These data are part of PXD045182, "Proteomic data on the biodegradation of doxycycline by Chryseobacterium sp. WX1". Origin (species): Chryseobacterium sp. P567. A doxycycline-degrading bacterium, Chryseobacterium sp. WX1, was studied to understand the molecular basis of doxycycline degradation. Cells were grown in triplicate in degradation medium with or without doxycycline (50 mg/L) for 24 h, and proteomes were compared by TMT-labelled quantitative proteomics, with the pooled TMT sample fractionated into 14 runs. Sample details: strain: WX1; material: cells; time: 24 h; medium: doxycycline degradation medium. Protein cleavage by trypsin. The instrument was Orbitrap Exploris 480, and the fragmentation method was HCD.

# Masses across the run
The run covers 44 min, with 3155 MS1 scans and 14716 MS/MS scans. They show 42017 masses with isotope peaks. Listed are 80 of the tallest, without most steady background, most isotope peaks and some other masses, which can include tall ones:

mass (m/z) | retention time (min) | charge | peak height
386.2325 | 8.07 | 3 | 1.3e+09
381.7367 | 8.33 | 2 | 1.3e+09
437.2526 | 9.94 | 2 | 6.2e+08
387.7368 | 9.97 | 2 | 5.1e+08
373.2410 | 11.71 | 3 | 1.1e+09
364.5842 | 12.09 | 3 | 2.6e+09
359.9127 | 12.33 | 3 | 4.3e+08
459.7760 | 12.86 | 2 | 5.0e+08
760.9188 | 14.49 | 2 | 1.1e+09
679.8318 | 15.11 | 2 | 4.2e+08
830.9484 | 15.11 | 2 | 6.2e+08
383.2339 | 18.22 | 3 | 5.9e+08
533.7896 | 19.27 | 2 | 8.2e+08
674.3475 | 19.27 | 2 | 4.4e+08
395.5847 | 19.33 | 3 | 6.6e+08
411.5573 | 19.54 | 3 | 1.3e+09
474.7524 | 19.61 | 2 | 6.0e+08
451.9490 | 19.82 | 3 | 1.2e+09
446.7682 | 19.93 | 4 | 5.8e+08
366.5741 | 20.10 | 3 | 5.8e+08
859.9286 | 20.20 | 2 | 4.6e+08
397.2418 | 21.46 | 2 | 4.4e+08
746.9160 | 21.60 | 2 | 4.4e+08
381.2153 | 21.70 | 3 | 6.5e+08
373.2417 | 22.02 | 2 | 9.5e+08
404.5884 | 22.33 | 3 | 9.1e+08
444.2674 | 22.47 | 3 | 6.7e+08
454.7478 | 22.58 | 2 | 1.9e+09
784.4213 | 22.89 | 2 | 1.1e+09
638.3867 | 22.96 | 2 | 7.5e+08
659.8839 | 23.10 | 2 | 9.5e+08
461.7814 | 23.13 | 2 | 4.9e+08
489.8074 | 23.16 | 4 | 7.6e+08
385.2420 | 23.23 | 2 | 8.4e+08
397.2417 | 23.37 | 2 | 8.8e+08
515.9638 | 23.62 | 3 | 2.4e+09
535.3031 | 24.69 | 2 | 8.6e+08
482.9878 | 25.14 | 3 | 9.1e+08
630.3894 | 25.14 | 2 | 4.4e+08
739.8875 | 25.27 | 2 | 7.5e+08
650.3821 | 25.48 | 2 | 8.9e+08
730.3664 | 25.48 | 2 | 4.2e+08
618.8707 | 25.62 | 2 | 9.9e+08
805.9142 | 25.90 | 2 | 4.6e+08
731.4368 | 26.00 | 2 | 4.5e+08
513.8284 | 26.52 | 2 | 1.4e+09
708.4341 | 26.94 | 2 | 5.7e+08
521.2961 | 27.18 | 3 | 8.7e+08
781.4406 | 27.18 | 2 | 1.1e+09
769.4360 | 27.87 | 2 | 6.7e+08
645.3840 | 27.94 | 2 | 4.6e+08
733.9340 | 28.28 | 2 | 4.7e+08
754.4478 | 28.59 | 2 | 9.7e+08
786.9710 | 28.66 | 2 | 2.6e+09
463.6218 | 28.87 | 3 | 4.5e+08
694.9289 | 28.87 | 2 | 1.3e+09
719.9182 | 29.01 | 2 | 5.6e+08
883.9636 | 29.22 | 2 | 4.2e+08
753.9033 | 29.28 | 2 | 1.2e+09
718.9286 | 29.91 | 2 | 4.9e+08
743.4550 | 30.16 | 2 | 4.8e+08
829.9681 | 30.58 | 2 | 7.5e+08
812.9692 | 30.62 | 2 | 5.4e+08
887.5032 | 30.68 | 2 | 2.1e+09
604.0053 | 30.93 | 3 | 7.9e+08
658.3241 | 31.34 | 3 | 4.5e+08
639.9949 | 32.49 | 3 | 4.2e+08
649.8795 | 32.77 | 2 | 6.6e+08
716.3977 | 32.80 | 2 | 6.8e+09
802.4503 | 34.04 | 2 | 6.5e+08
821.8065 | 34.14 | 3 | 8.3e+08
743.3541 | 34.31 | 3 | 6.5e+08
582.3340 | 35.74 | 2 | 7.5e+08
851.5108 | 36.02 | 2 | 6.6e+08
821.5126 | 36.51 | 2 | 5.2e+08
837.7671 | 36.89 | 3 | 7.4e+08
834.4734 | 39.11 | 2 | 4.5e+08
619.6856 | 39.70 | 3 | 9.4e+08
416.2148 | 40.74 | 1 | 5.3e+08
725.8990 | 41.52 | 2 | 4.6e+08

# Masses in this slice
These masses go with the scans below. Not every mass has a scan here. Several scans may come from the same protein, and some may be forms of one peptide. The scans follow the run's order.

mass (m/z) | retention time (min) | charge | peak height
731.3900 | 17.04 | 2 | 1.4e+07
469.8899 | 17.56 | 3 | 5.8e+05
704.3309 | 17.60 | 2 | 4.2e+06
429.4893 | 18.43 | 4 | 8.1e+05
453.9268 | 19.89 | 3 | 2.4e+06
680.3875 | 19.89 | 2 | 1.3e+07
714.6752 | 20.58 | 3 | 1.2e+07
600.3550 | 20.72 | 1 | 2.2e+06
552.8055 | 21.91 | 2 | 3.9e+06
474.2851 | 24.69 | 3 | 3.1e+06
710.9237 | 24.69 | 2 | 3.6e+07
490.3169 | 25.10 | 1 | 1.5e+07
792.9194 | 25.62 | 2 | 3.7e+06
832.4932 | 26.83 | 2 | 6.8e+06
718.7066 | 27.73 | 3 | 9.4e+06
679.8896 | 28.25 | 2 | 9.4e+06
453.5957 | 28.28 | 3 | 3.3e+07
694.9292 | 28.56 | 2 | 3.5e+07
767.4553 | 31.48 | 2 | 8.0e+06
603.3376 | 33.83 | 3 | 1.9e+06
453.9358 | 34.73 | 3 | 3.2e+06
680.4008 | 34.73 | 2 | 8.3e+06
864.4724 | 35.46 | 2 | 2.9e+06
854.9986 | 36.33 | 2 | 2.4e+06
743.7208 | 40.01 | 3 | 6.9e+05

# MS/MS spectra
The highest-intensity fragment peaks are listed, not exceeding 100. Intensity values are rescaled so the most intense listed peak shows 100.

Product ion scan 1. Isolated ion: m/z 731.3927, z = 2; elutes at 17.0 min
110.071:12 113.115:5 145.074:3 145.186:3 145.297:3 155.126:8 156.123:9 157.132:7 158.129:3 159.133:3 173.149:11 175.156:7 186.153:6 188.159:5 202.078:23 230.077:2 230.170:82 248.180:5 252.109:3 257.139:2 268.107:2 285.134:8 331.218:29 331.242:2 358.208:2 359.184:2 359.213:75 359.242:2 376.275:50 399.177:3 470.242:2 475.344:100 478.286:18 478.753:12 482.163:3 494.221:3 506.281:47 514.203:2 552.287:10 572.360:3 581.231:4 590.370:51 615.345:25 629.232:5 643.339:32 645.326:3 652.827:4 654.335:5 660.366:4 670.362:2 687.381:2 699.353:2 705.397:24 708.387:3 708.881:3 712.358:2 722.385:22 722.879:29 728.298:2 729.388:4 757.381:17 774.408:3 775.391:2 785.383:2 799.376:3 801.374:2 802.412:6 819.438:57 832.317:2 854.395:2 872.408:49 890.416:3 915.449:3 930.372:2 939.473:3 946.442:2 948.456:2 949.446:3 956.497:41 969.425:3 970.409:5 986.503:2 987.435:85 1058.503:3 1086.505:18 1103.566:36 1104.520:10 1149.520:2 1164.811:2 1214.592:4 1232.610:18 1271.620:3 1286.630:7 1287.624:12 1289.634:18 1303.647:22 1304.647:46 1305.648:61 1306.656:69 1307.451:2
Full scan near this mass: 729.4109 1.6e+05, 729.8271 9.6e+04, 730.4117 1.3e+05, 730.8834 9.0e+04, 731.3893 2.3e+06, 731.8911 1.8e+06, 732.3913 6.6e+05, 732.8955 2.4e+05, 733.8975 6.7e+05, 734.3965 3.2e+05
Fragment annotation: y(1) = 376.275, y(2) = 475.344, y(3) = 590.370, y(4) = 705.397, y(5) = 819.438, y(6) = 956.497, y(6)²⁺ = 478.753, y(7) = 1103.566, y(7)²⁺ = 552.287, b(1) = 359.213, b(2) = 506.281, b(3) = 643.339, b(4) = 757.381, b(5) = 872.408, b(6) = 987.435, b(6)²⁺ = 494.221, b(7) = 1086.505, y(3)-H2O = 572.360, y(4)-H2O = 687.381, y(5)-NH3 = 802.412, y(6)-NH3 = 939.473, y(6)-NH3²⁺ = 470.242, b(5)-H2O = 854.395, b(6)-H2O = 969.425, b(6)-NH3 = 970.409, a(1) = 331.218, a(2) = 478.286, a(3) = 615.345, a(4) = 729.388, a(7) = 1058.503, parent-H2O²⁺ = 722.385, parent-NH3²⁺ = 722.879, int(ND) = 230.077, int(HN) = 252.109, int(FH-CO) = 257.139, int(FH) = 285.134, int(FHN) = 399.177, int(HNDD) = 482.163, int(FHND) = 514.203, imm H = 110.071, whole tag = 230.170
Peptide: [TMT6plex]-EFHNDDVK[TMT6plex]
Certainty: 0.99
Source protein: 3-hydroxyacyl-CoA dehydrogenase (AOB46_11055, A0A0N0ZUM3, Chryseobacterium indologenes)

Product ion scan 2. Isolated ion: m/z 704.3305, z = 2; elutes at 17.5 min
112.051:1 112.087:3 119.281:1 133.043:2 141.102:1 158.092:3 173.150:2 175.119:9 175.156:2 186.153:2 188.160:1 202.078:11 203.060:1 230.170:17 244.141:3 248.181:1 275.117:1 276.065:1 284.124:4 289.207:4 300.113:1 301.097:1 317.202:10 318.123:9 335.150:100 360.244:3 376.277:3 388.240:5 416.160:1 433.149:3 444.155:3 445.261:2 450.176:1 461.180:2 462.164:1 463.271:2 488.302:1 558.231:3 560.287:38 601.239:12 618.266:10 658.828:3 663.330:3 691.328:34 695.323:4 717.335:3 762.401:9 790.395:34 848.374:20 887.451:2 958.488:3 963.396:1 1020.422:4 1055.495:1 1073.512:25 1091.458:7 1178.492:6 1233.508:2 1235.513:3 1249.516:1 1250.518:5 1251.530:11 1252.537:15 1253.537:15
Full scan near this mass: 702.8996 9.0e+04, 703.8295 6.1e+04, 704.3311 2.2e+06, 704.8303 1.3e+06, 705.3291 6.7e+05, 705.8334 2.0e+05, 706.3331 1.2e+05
Fragment annotation: y(1) = 175.119, y(2) = 335.150, y(3) = 450.176, y(5) = 618.266, y(6) = 717.335, y(7) = 848.374, y(8) = 963.396, y(9) = 1020.422, y(10) = 1091.458, b(1) = 317.202, b(2) = 388.240, b(3) = 445.261, b(4) = 560.287, b(5) = 691.328, b(6) = 790.395, b(7) = 887.451, b(8) = 958.488, b(9) = 1073.512, y(1)-NH3 = 158.092, y(2)-NH3 = 318.123, y(3)-NH3 = 433.149, y(5)-NH3 = 601.239, b(9)-H2O = 1055.495, a(1) = 289.207, a(2) = 360.244, a(5) = 663.330, a(6) = 762.401, parent-H2O²⁺ = 695.323, int(DC[Carbamidomethyl]) = 276.065, int(PAD) = 284.124, int(PADC[Carbamidomethyl]) = 444.155, imm R-NH3 = 112.087, imm C(cam) = 133.043, whole tag = 230.170
Peptide: [TMT6plex]-SAGDMVPADC[Carbamidomethyl]R
Certainty: 0.99
Source protein: Magnesium-transporting ATPase, P-type 1 (mgtA, A0AAD0Z0D1, Chryseobacterium indologenes)

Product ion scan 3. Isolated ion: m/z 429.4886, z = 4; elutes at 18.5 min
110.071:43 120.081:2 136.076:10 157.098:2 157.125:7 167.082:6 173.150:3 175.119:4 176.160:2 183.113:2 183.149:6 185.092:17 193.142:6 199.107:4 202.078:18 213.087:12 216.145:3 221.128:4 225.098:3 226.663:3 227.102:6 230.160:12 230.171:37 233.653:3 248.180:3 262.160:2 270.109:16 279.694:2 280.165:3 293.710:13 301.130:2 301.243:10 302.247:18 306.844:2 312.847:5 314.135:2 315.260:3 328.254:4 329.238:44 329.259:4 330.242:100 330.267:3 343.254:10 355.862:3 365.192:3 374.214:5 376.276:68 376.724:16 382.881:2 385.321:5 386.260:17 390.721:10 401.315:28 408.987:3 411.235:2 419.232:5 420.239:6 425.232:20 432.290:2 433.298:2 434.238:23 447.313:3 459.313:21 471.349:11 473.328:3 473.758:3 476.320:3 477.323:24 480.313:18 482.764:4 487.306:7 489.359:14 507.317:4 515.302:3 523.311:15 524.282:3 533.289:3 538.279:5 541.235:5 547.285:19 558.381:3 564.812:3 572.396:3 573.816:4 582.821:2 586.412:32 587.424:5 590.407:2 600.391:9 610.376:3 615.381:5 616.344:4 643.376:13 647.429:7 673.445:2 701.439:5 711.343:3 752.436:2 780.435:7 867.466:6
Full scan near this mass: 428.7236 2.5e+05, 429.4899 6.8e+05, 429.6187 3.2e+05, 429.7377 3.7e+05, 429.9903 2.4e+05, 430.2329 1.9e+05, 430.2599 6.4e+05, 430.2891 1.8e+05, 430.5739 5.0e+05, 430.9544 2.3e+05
Fragment annotation: y(1) = 376.276, y(2) = 523.311, y(2)²⁺ = 262.160, b(1) = 343.254, b(2) = 480.313, b(3) = 643.376, b(4) = 780.435, b(4)²⁺ = 390.721, b(5) = 867.466, b(5)²⁺ = 434.238, b(6)²⁺ = 482.764, b(7)²⁺ = 547.285, b(7)³⁺ = 365.192, y(2)-CH4SO = 459.313, y(2)-CH4SO²⁺ = 230.160, y(3)-CH4SO = 558.381, b(6)-H2O²⁺ = 473.758, b(7)-H2O²⁺ = 538.279, a(1) = 315.260, a(3) = 615.381, a(4) = 752.436, parent-NH3⁴⁺ = 425.232, int(SPE) = 314.135, imm H = 110.071, imm Y = 136.076, whole tag = 230.171
Peptide: [TMT6plex]-IHYHSPEVM[Oxidation]K[TMT6plex]
Certainty: 0.99
Source protein: SRPBCC domain-containing protein (EU348_17765, A0A411DRB8, Chryseobacterium indologenes)

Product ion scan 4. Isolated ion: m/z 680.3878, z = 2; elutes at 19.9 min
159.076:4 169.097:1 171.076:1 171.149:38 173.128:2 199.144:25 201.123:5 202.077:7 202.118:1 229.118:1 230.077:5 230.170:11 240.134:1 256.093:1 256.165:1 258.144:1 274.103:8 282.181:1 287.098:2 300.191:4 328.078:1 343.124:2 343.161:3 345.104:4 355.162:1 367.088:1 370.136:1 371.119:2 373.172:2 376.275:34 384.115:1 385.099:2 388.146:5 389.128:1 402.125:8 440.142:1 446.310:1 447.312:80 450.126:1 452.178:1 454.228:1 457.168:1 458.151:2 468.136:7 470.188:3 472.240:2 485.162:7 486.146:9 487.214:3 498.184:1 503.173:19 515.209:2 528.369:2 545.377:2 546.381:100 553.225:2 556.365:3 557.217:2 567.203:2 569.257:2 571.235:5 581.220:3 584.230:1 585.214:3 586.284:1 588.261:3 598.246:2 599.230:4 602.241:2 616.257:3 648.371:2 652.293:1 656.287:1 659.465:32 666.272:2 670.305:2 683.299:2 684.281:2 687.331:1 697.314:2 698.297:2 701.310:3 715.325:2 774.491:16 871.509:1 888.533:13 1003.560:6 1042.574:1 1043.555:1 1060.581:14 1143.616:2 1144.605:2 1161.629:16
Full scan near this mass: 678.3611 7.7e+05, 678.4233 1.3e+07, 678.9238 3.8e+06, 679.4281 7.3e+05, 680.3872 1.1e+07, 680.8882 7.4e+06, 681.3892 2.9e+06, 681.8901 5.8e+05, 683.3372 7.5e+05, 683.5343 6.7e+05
Fragment annotation: y(1) = 376.275, y(2) = 447.312, y(3) = 546.381, y(4) = 659.465, y(5) = 774.491, y(6) = 888.533, y(7) = 1003.560, y(8) = 1060.581, y(9) = 1161.629, b(2) = 199.144, b(3) = 300.191, b(5) = 472.240, b(6) = 586.284, b(7) = 701.310, y(3)-H2O = 528.369, y(6)-NH3 = 871.509, y(8)-H2O = 1042.574, y(8)-NH3 = 1043.555, y(9)-H2O = 1143.616, y(9)-NH3 = 1144.605, b(3)-H2O = 282.181, b(5)-H2O = 454.228, b(6)-NH3 = 569.257, b(7)-H2O = 683.299, b(7)-NH3 = 684.281, a(2) = 171.149, int(TG) = 159.076, int(VT-CO) = 173.128, int(VT) = 201.123, int(DI) = 229.118, int(DN) = 230.077, int(VTG-H2O) = 240.134, int(TGD-H2O) = 256.093, int(VTG) = 258.144, int(TGD) = 274.103, int(GDN) = 287.098, int(NDI) = 343.161, int(DND) = 345.104, int(VTGD) = 373.172, int(TGDN) = 388.146, int(GDND) = 402.125, whole tag = 230.170
Peptide: VVTGDNDIVAK[TMT6plex]
Certainty: 0.99
Source protein: Magnesium-transporting ATPase, P-type 1 (mgtA, A0AAD0Z0D1, Chryseobacterium indologenes)

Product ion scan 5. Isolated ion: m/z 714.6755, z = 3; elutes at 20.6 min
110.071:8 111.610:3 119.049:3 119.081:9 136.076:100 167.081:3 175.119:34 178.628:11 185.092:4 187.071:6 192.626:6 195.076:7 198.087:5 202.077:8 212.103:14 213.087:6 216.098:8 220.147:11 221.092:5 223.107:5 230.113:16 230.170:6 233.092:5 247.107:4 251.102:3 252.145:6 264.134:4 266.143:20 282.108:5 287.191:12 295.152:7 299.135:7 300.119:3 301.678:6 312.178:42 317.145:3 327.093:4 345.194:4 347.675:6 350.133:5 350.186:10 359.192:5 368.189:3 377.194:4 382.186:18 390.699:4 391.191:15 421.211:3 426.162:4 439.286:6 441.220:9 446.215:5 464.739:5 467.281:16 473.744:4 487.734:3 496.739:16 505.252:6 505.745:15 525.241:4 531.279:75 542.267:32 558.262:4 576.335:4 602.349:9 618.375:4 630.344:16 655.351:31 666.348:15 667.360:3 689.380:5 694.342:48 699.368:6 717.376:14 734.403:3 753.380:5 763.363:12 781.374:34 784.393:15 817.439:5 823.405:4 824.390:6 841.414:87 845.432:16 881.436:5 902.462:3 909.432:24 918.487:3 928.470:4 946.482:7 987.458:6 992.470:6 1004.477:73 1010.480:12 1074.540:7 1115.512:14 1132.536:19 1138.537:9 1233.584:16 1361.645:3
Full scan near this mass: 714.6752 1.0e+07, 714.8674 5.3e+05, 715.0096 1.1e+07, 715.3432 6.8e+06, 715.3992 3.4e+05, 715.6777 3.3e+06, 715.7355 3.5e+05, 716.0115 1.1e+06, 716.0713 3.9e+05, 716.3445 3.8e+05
Fragment annotation: y(1) = 175.119, y(2) = 312.178, y(3) = 441.220, y(4) = 542.267, y(5) = 655.351, y(6) = 784.393, y(7) = 841.414, y(7)²⁺ = 421.211, y(8) = 1004.477, y(9) = 1132.536, y(10) = 1233.584, y(11) = 1361.645, b(1) = 287.191, b(5) = 781.374, b(6) = 909.432, b(7) = 1010.480, b(8) = 1138.537, y(2)-NH3 = 295.152, y(4)-NH3 = 525.241, y(7)-H2O = 823.405, y(7)-NH3 = 824.390, y(8)-NH3 = 987.458, y(9)-NH3 = 1115.512, y(9)-NH3²⁺ = 558.262, b(5)-H2O = 763.363, b(7)-H2O = 992.470, a(5) = 753.380, a(6) = 881.436, int(GE) = 187.071, int(QT-H2O) = 212.103, int(YG) = 221.092, int(QT) = 230.113, int(YGE) = 350.133, imm H = 110.071, imm Y = 136.076, whole tag = 230.170
Peptide: [TMT6plex]-GPM[Dioxidation]YAQTQYGEITEHR
Certainty: 0.90
Source protein: SRPBCC domain-containing protein (EU348_17765, A0A411DRB8, Chryseobacterium indologenes)

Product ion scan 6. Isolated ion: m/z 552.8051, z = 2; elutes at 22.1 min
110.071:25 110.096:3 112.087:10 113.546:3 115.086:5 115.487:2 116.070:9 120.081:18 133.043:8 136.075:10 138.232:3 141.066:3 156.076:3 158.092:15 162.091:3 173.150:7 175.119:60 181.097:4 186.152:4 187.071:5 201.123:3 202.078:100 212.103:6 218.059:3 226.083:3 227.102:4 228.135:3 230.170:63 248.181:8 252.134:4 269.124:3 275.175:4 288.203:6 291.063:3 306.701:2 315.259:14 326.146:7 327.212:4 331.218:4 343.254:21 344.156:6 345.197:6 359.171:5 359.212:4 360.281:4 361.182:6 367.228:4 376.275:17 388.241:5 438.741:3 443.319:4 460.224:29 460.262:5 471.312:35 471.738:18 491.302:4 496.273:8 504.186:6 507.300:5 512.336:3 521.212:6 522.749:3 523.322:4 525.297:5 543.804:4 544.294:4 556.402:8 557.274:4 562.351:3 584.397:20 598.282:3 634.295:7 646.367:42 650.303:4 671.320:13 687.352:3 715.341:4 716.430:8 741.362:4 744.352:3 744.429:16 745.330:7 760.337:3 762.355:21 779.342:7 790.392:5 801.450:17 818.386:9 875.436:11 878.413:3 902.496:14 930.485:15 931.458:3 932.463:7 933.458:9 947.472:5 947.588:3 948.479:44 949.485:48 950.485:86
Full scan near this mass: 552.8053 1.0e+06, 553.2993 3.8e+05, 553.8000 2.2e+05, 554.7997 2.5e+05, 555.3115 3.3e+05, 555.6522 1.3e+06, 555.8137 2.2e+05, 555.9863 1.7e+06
Fragment annotation: y(1) = 175.119, y(3) = 361.182, y(4) = 521.212, y(5) = 634.295, y(6) = 762.355, b(1) = 343.254, b(2) = 471.312, b(3) = 584.397, b(4) = 744.429, b(5) = 801.450, b(6) = 930.485, y(1)-NH3 = 158.092, y(3)-NH3 = 344.156, y(4)-NH3 = 504.186, y(6)-NH3 = 745.330, a(1) = 315.259, a(2) = 443.319, a(3) = 556.402, a(4) = 716.430, a(6) = 902.496, parent-H2O²⁺ = 543.804, parent-NH3²⁺ = 544.294, imm R-NH3 = 112.087, imm C(cam) = 133.043, whole tag = 230.170
Peptide: [TMT6plex]-LQLC[Carbamidomethyl]GER
Certainty: 0.99
Source protein: 3-hydroxyacyl-CoA dehydrogenase (AOB46_11055, A0A0N0ZUM3, Chryseobacterium indologenes)

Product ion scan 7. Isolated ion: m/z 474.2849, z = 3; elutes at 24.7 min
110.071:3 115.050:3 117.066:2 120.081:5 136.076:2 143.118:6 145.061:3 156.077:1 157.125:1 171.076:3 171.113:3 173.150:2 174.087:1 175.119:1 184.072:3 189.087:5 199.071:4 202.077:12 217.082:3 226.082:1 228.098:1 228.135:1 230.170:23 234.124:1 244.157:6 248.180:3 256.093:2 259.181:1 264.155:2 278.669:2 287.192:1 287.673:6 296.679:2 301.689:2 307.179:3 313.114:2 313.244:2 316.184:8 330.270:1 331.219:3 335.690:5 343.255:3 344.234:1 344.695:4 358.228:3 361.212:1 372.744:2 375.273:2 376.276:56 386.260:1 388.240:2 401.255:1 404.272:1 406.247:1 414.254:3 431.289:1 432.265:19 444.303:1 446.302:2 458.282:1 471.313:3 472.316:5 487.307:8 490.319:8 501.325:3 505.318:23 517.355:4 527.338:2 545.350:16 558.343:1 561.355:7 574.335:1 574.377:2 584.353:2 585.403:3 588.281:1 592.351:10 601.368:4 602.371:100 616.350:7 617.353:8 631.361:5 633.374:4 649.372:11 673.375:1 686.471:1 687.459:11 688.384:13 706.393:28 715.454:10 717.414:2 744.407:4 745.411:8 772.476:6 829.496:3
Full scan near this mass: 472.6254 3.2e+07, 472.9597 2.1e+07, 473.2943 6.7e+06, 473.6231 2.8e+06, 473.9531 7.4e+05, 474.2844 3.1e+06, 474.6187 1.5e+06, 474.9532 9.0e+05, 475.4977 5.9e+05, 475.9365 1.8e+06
Fragment annotation: y(1) = 376.276, y(2) = 505.318, y(3) = 592.351, y(3)²⁺ = 296.679, y(4) = 649.372, y(5) = 706.393, b(1) = 331.219, b(2) = 432.265, b(3) = 545.350, b(4) = 602.371, b(5) = 715.454, b(6) = 772.476, b(7) = 829.496, y(2)-H2O = 487.307, y(2)-H2O²⁺ = 244.157, y(3)-H2O = 574.335, y(3)-H2O²⁺ = 287.673, y(4)-H2O = 631.361, y(4)-H2O²⁺ = 316.184, y(5)-H2O = 688.384, y(5)-H2O²⁺ = 344.695, b(2)-H2O = 414.254, b(3)-H2O = 527.338, a(2) = 404.272, a(3) = 517.355, a(4) = 574.377, a(5) = 687.459, int(GG) = 115.050, int(GS-CO) = 117.066, int(LG-CO) = 143.118, int(GS) = 145.061, int(LG) = 171.113, int(SE-CO) = 189.087, int(SE-H2O) = 199.071, int(SE) = 217.082, int(GIG) = 228.135, whole tag = 230.170
Peptide: [TMT6plex]-TTLGIGGSEK[TMT6plex]
Certainty: 0.99
Source protein: Translation initiation factor (EG352_01810, A0AAD0YSH2, Chryseobacterium indologenes)

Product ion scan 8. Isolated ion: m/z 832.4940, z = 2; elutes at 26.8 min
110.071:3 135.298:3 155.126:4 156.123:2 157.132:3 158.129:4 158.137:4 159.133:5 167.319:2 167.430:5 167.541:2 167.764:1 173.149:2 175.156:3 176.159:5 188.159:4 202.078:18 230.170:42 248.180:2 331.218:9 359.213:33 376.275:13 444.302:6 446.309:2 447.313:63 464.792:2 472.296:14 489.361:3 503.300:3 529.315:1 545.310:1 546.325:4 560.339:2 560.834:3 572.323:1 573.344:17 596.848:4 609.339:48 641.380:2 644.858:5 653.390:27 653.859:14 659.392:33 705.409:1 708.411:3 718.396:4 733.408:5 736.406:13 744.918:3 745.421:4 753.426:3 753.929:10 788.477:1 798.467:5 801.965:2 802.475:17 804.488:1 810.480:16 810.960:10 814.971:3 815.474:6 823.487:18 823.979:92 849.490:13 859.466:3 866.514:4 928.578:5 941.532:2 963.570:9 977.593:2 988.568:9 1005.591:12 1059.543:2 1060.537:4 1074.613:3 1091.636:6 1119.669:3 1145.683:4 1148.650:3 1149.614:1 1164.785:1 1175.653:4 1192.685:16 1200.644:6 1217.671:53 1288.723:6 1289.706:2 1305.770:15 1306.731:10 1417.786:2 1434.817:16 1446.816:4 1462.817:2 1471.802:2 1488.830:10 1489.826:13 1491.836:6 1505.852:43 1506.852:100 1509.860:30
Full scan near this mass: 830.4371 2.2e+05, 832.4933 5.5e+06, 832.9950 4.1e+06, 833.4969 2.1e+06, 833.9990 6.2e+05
Fragment annotation: y(1) = 376.275, y(2) = 447.313, y(4) = 659.392, y(6) = 928.578, y(6)²⁺ = 464.792, y(7) = 1091.636, y(7)²⁺ = 546.325, y(8) = 1192.685, y(8)²⁺ = 596.848, y(9) = 1305.770, y(9)²⁺ = 653.390, b(1) = 359.213, b(2) = 472.296, b(3) = 573.344, b(4) = 736.406, b(5) = 849.490, b(6) = 1005.591, b(6)²⁺ = 503.300, b(8) = 1217.671, b(8)²⁺ = 609.339, b(9)²⁺ = 644.858, y(3)-NH3 = 545.310, y(4)-H2O = 641.380, y(5)-NH3 = 798.467, y(7)-NH3 = 1074.613, y(8)-NH3 = 1175.653, b(4)-H2O = 718.396, b(6)-NH3 = 988.568, b(8)-NH3 = 1200.644, a(1) = 331.218, a(2) = 444.302, a(4) = 708.411, a(6) = 977.593, parent-H2O²⁺ = 823.487, parent-NH3²⁺ = 823.979, whole tag = 230.170
Peptide: [TMT6plex]-EITYLRPDAK[TMT6plex]
Certainty: 0.99
Source protein: S-adenosylmethionine synthase (metK, A0A411DNV9, Chryseobacterium indologenes)

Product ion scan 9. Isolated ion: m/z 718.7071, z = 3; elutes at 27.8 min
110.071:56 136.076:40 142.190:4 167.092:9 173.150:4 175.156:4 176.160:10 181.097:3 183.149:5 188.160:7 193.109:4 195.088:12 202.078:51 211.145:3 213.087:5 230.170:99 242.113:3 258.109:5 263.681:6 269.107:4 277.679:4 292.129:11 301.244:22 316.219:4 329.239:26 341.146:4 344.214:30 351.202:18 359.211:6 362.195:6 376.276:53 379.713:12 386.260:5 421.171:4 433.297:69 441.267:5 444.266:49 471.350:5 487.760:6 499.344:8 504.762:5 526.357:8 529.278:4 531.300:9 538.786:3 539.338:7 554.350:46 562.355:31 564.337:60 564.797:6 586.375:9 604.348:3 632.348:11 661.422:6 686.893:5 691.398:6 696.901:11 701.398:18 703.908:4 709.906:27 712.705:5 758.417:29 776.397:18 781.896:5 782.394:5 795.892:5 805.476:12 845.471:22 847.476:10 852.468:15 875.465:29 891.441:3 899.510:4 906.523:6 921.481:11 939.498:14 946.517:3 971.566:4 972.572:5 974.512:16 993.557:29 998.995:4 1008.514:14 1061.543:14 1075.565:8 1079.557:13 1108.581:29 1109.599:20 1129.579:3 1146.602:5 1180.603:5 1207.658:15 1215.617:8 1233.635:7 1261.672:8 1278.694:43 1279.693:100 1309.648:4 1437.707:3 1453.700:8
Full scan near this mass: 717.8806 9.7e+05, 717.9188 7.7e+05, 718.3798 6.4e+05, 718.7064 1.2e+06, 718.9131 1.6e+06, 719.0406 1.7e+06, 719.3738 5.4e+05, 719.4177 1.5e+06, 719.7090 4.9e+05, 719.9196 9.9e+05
Fragment annotation: y(1) = 376.276, y(2) = 433.297, y(3) = 564.337, y(4) = 701.398, y(4)²⁺ = 351.202, y(5) = 758.417, y(5)²⁺ = 379.713, y(6) = 921.481, y(7) = 1008.514, y(7)²⁺ = 504.762, y(8) = 1079.557, y(9) = 1180.603, y(10) = 1309.648, y(11) = 1437.707, b(1) = 344.214, b(2) = 441.267, b(3) = 554.350, b(5) = 845.471, b(6) = 974.512, b(7) = 1075.565, b(8) = 1146.602, b(9) = 1233.635, b(12)²⁺ = 795.892, y(8)-H2O = 1061.543, b(8)-NH3 = 1129.579, b(9)-H2O = 1215.617, a(1) = 316.219, a(3) = 526.357, a(6) = 946.517, parent-H2O³⁺ = 712.705, int(YQE) = 421.171, imm H = 110.071, imm Y = 136.076, whole tag = 230.170
Peptide: [TMT6plex]-NPIYQETASYGHMGK[TMT6plex]
Certainty: 0.99
Source protein: S-adenosylmethionine synthase (metK, A0A411DNV9, Chryseobacterium indologenes)

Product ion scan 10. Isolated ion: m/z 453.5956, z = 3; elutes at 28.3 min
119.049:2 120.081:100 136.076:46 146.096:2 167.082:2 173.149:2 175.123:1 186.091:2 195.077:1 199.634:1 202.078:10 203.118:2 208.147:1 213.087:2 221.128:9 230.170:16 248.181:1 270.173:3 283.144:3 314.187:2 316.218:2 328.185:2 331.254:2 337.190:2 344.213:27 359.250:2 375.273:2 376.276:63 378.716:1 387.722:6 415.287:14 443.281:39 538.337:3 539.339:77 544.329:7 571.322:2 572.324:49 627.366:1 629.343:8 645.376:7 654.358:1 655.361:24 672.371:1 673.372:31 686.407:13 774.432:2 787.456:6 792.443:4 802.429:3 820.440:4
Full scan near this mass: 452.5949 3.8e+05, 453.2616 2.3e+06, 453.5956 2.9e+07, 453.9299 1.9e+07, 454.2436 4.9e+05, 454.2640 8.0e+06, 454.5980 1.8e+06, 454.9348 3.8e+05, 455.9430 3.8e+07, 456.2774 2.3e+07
Fragment annotation: y(1) = 376.276, y(2) = 539.339, y(2)²⁺ = 270.173, y(3) = 686.407, y(4) = 787.456, b(1) = 344.213, b(2) = 443.281, b(3) = 572.324, b(4) = 673.372, b(5) = 820.440, y(1)-NH3 = 359.250, b(4)-H2O = 655.361, b(5)-H2O = 802.429, a(1) = 316.218, a(2) = 415.287, a(3) = 544.329, a(4) = 645.376, a(5) = 792.443, imm F = 120.081, imm Y = 136.076, whole tag = 230.170
Peptide: [TMT6plex]-NVETFYK[TMT6plex]
Certainty: 0.99
Source protein: 3-hydroxyacyl-CoA dehydrogenase (AOB46_11055, A0A0N0ZUM3, Chryseobacterium indologenes)

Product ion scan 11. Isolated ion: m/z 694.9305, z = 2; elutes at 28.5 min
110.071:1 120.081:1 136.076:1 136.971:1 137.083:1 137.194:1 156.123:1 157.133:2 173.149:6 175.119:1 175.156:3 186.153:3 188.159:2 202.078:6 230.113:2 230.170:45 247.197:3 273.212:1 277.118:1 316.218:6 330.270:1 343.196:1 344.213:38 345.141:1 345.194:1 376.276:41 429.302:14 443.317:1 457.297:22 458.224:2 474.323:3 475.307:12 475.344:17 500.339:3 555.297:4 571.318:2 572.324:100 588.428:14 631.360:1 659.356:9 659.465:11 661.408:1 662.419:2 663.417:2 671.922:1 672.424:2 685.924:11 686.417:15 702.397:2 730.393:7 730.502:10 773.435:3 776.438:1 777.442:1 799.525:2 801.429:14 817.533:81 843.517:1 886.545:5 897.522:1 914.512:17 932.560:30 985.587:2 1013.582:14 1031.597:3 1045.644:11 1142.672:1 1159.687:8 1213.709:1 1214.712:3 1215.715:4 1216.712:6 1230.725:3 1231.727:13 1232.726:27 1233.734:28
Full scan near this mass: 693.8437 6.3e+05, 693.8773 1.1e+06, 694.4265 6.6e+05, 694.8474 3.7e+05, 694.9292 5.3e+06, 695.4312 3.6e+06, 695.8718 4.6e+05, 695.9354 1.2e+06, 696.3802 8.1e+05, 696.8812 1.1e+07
Fragment annotation: y(1) = 376.276, y(2) = 475.344, y(3) = 588.428, y(4) = 659.465, y(5) = 730.502, y(6) = 817.533, y(7) = 932.560, y(8) = 1045.644, b(1) = 344.213, b(2) = 457.297, b(3) = 572.324, b(4) = 659.356, b(5) = 730.393, b(6) = 801.429, b(7) = 914.512, b(8) = 1013.582, y(6)-H2O = 799.525, b(3)-NH3 = 555.297, a(1) = 316.218, a(2) = 429.302, a(4) = 631.360, a(5) = 702.397, a(6) = 773.435, a(8) = 985.587, parent-H2O²⁺ = 685.924, parent-NH3²⁺ = 686.417, int(SAA) = 230.113, int(SAAL) = 343.196, int(N[Deamidated]SAA) = 345.141, whole tag = 230.170
Peptide: [TMT6plex]-NLN[Deamidated]SAALVK[TMT6plex]
Certainty: 0.99
Source protein: Magnesium-transporting ATPase, P-type 1 (mgtA, A0AAD0Z0D1, Chryseobacterium indologenes)

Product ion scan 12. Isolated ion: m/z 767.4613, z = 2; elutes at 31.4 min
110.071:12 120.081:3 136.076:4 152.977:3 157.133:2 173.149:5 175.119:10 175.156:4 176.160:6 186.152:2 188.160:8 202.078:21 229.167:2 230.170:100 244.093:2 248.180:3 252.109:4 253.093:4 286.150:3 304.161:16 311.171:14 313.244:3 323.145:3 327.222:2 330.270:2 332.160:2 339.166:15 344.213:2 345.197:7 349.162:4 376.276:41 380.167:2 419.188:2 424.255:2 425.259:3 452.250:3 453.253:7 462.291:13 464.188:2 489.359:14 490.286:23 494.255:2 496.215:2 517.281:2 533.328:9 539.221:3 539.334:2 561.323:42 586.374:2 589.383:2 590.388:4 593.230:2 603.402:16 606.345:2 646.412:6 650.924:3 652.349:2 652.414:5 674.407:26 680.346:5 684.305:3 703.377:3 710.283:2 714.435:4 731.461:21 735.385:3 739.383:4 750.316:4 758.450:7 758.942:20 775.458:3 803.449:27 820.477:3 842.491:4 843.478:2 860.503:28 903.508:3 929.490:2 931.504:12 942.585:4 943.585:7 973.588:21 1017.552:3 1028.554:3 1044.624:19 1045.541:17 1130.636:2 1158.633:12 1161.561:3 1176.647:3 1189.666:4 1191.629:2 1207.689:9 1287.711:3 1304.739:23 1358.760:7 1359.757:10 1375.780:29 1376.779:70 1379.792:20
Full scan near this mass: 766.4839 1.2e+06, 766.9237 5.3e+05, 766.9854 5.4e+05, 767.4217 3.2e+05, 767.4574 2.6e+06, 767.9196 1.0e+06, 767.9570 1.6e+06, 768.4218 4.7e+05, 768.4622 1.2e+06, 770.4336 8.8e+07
Fragment annotation: y(1) = 376.276, y(2) = 489.359, y(3) = 603.402, y(4) = 731.461, y(5) = 860.503, y(6) = 973.588, y(7) = 1044.624, y(8) = 1207.689, b(1) = 327.222, b(2) = 490.286, b(3) = 561.323, b(4) = 674.407, b(5) = 803.449, b(6) = 931.504, b(8) = 1158.633, y(3)-NH3 = 586.374, y(4)-NH3 = 714.435, y(5)-H2O = 842.491, y(5)-NH3 = 843.478, a(2) = 462.291, a(3) = 533.328, a(4) = 646.412, a(5) = 775.458, a(6) = 903.508, a(8) = 1130.636, parent-H2O²⁺ = 758.450, parent-NH3²⁺ = 758.942, imm Y = 136.076, whole tag = 230.170
Peptide: [TMT6plex]-PYAIEQNLK[TMT6plex]
Certainty: 0.90
Source protein: S-adenosylmethionine synthase (metK, A0A411DNV9, Chryseobacterium indologenes)

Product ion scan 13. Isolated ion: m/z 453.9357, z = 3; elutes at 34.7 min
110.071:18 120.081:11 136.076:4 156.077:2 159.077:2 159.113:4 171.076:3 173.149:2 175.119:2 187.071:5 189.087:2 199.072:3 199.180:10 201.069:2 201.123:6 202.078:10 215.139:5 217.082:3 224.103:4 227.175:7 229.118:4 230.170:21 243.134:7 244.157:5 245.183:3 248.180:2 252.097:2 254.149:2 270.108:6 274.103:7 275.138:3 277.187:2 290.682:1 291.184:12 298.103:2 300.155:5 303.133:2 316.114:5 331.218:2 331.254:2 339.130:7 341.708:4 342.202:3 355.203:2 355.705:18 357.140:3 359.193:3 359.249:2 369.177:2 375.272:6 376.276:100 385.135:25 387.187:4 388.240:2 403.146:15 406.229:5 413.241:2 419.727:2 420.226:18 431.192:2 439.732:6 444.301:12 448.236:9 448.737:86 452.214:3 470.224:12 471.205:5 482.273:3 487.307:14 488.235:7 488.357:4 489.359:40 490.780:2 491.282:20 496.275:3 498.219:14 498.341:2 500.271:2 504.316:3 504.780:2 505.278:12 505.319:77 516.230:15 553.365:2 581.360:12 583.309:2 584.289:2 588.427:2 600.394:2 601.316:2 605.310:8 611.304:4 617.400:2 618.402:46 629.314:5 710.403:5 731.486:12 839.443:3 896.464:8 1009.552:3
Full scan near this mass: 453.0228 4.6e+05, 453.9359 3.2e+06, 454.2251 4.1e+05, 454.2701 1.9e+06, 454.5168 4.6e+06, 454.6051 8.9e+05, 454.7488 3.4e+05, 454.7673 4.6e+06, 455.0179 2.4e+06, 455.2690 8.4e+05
Fragment annotation: y(1) = 376.276, y(2) = 505.319, y(3) = 618.402, y(4) = 731.486, b(2) = 217.082, b(4) = 403.146, b(5) = 516.230, b(6) = 629.314, y(1)-NH3 = 359.249, y(2)-H2O = 487.307, y(2)-H2O²⁺ = 244.157, y(3)-H2O = 600.394, b(2)-H2O = 199.072, b(3)-H2O = 270.108, b(4)-H2O = 385.135, b(5)-H2O = 498.219, b(6)-H2O = 611.304, a(2) = 189.087, a(5) = 488.235, a(6) = 601.316, int(SAD) = 274.103, int(ADI) = 300.155, int(DII) = 342.202, int(SADI) = 387.187, int(ADII) = 413.241, whole tag = 230.170
Peptide: ESADIILLEK[TMT6plex]
Certainty: 0.99
Source protein: Magnesium-transporting ATPase, P-type 1 (mgtA, A0AAD0Z0D1, Chryseobacterium indologenes)

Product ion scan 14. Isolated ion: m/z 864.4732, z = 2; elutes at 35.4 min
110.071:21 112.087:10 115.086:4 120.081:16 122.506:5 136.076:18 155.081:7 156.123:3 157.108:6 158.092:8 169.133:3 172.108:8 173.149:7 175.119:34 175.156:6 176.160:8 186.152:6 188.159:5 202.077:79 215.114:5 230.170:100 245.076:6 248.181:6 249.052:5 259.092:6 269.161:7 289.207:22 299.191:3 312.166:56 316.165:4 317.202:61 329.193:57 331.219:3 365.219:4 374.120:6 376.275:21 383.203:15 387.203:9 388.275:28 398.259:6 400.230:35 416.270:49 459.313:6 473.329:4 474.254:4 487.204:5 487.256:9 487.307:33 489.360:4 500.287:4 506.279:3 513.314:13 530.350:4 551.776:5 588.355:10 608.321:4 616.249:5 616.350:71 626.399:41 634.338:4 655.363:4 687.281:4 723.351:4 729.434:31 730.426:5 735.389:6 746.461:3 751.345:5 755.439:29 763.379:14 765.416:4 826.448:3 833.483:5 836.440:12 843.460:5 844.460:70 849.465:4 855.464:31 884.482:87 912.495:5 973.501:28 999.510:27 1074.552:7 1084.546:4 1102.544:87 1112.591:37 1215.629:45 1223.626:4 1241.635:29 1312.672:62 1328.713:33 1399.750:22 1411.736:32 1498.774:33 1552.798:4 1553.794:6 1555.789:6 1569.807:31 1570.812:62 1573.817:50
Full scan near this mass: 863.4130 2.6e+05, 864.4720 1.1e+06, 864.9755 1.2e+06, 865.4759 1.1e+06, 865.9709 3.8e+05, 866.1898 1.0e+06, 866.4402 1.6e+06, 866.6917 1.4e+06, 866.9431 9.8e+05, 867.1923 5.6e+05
Fragment annotation: y(1) = 175.119, y(3) = 329.193, y(4) = 400.230, y(5) = 513.314, y(6) = 626.399, y(7) = 755.439, y(8) = 884.482, y(9) = 999.510, y(10) = 1112.591, y(11) = 1241.635, y(12) = 1312.672, y(13) = 1411.736, b(1) = 317.202, b(2) = 416.270, b(3) = 487.307, b(4) = 616.350, b(5) = 729.434, b(6) = 844.460, b(7) = 973.501, b(8) = 1102.544, b(9) = 1215.629, b(10) = 1328.713, b(11) = 1399.750, y(1)-H2O = 157.108, y(1)-NH3 = 158.092, y(2)-NH3 = 215.114, y(3)-NH3 = 312.166, y(4)-NH3 = 383.203, y(11)-H2O = 1223.626, b(2)-H2O = 398.259, b(6)-H2O = 826.448, a(1) = 289.207, a(2) = 388.275, a(3) = 459.313, a(4) = 588.355, a(8) = 1074.552, parent-H2O²⁺ = 855.464, int(PG) = 155.081, int(DE) = 245.076, int(EE) = 259.092, int(DEE) = 374.120, int(EIDE) = 487.204, imm R-NH3 = 112.087, whole tag = 230.170
Peptide: [TMT6plex]-SVAEIDEEILAPGR
Certainty: 0.99
Source protein: ATP-binding protein (EU348_08260, A0A411DLJ6, Chryseobacterium indologenes)

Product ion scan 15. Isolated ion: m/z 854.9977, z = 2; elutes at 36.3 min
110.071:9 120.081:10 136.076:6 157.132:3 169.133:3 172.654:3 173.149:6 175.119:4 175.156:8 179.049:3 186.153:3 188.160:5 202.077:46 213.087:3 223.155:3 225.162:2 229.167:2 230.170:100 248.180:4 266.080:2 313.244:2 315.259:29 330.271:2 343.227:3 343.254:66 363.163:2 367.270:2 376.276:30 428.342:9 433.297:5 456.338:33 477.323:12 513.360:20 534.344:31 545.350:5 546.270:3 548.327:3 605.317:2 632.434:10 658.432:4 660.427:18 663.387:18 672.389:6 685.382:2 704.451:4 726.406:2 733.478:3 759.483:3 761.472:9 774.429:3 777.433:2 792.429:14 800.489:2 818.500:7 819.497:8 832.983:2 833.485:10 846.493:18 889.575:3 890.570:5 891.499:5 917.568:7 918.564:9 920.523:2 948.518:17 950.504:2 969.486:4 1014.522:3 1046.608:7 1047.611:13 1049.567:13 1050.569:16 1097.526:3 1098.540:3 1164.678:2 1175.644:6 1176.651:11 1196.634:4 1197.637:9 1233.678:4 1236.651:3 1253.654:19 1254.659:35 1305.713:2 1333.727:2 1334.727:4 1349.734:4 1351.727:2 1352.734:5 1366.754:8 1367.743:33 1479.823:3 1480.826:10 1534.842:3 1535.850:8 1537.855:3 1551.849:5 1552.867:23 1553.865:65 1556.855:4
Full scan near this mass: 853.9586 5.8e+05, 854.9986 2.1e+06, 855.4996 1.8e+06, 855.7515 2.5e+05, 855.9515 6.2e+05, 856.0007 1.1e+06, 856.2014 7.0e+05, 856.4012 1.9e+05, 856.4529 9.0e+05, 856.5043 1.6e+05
Fragment annotation: y(1) = 376.276, y(2) = 477.323, y(3) = 534.344, y(4) = 663.387, y(5) = 792.429, y(6) = 891.499, y(7) = 948.518, y(8) = 1049.567, y(9) = 1196.634, y(10) = 1253.654, b(1) = 343.254, b(2) = 456.338, b(3) = 513.360, b(4) = 660.427, b(5) = 761.472, b(6) = 818.500, b(7) = 917.568, b(8) = 1046.608, b(9) = 1175.644, b(11) = 1333.727, b(6)-H2O = 800.489, a(1) = 315.259, a(2) = 428.342, a(4) = 632.434, a(5) = 733.478, a(7) = 889.575, int(GFTG) = 363.163, imm F = 120.081, whole tag = 230.170, y(8)+i = 1050.569
Peptide: [TMT6plex]-LIGFTGVEEGTK[TMT6plex]
Certainty: 0.99
Source protein: SRPBCC domain-containing protein (EU348_17765, A0A411DRB8, Chryseobacterium indologenes)

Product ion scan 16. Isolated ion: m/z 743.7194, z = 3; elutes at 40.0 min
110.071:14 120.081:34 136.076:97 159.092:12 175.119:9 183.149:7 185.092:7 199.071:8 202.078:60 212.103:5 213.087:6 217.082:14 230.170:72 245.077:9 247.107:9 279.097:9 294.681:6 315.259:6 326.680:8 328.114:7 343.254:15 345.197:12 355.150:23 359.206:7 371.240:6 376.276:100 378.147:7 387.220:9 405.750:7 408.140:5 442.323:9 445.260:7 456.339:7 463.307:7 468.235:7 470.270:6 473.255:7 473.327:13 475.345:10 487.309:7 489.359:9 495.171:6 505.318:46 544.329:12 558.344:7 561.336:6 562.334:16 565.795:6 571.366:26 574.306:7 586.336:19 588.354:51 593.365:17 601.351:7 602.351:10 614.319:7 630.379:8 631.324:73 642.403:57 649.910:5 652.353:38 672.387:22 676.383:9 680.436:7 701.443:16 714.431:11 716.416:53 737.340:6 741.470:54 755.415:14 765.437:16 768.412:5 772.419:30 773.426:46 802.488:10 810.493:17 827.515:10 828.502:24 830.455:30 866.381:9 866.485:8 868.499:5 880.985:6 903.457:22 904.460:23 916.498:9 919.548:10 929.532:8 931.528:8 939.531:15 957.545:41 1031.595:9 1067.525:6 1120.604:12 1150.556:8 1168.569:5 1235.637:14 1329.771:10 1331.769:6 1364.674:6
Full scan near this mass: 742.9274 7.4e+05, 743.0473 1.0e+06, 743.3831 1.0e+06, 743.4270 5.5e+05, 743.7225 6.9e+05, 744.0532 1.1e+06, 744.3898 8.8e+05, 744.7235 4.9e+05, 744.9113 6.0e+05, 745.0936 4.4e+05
Fragment annotation: y(1) = 376.276, y(2) = 505.318, y(3) = 562.334, y(4) = 676.383, y(5) = 773.426, y(5)²⁺ = 387.220, y(6) = 830.455, y(7) = 929.532, b(3) = 473.255, b(4) = 586.336, b(5) = 772.419, b(6) = 903.457, y(2)-H2O = 487.309, y(3)-H2O = 544.329, y(5)-H2O = 755.415, a(3) = 445.260, a(4) = 558.344, imm Y = 136.076, imm W = 159.092, whole tag = 230.170, b(6)+i = 904.460
Peptide: [TMT6plex]-EGGIWMYTMVGPNGEK[TMT6plex] with an M+2 precursor
Certainty: 0.99
Source protein: SRPBCC domain-containing protein (EU348_17765, A0A411DRB8, Chryseobacterium indologenes)

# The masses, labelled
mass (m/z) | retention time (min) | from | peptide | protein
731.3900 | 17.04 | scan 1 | [TMT6plex]-EFHNDDVK[TMT6plex] | 3-hydroxyacyl-CoA dehydrogenase (A0A0N0ZUM3)
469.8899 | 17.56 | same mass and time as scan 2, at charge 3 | [TMT6plex]-SAGDMVPADC[Carbamidomethyl]R | mgtA
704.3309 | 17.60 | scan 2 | [TMT6plex]-SAGDMVPADC[Carbamidomethyl]R | mgtA
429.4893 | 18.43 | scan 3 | [TMT6plex]-IHYHSPEVM[Oxidation]K[TMT6plex] | SRPBCC domain-containing protein (A0A411DRB8)
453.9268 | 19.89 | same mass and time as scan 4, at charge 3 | VVTGDNDIVAK[TMT6plex] | mgtA
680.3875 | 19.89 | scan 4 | VVTGDNDIVAK[TMT6plex] | mgtA
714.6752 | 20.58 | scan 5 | [TMT6plex]-GPM[Dioxidation]YAQTQYGEITEHR | SRPBCC domain-containing protein (A0A411DRB8)
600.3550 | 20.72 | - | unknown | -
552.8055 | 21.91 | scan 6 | [TMT6plex]-LQLC[Carbamidomethyl]GER | 3-hydroxyacyl-CoA dehydrogenase (A0A0N0ZUM3)
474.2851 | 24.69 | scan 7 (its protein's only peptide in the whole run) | [TMT6plex]-TTLGIGGSEK[TMT6plex] | Translation initiation factor (A0AAD0YSH2) (rests on one peptide)
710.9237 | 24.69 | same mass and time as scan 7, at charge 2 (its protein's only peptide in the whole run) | [TMT6plex]-TTLGIGGSEK[TMT6plex] | Translation initiation factor (A0AAD0YSH2) (rests on one peptide)
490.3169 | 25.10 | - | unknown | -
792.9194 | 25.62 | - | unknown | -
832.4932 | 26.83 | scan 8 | [TMT6plex]-EITYLRPDAK[TMT6plex] | metK
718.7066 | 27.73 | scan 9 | [TMT6plex]-NPIYQETASYGHMGK[TMT6plex] | metK
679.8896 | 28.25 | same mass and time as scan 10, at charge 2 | [TMT6plex]-NVETFYK[TMT6plex] | 3-hydroxyacyl-CoA dehydrogenase (A0A0N0ZUM3)
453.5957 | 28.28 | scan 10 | [TMT6plex]-NVETFYK[TMT6plex] | 3-hydroxyacyl-CoA dehydrogenase (A0A0N0ZUM3)
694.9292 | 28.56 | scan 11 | [TMT6plex]-NLN[Deamidated]SAALVK[TMT6plex] | mgtA
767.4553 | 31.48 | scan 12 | [TMT6plex]-PYAIEQNLK[TMT6plex] | metK
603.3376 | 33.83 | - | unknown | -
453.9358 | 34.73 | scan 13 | ESADIILLEK[TMT6plex] | mgtA
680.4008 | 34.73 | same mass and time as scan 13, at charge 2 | ESADIILLEK[TMT6plex] | mgtA
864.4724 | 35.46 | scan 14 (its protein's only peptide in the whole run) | [TMT6plex]-SVAEIDEEILAPGR | ATP-binding protein (A0A411DLJ6) (rests on one peptide)
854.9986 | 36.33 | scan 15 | [TMT6plex]-LIGFTGVEEGTK[TMT6plex] | SRPBCC domain-containing protein (A0A411DRB8)
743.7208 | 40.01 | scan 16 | [TMT6plex]-EGGIWMYTMVGPNGEK[TMT6plex] with an M+2 precursor | SRPBCC domain-containing protein (A0A411DRB8)

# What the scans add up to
- Scans 1, 6 and 10: 3 peptides of 3-hydroxyacyl-CoA dehydrogenase (AOB46_11055, A0A0N0ZUM3, Chryseobacterium indologenes). These scans cover residues 435-441, 635-642 and 773-779 of its 797 residues.
- Scans 2, 4, 11 and 13: 4 peptides of Magnesium-transporting ATPase, P-type 1 (mgtA, A0AAD0Z0D1, Chryseobacterium indologenes). These scans cover residues 9-17, 168-178, 558-568 and 658-667 of its 890 residues.
- Scans 3, 5, 15 and 16: 4 peptides of SRPBCC domain-containing protein (EU348_17765, A0A411DRB8, Chryseobacterium indologenes). These scans cover residues 59-90, 115-126 and 131-140 of its 163 residues.
- Scans 8, 9 and 12: 3 peptides of S-adenosylmethionine synthase (metK, A0A411DNV9, Chryseobacterium indologenes). These scans cover residues 165-174, 359-367 and 370-384 of its 426 residues.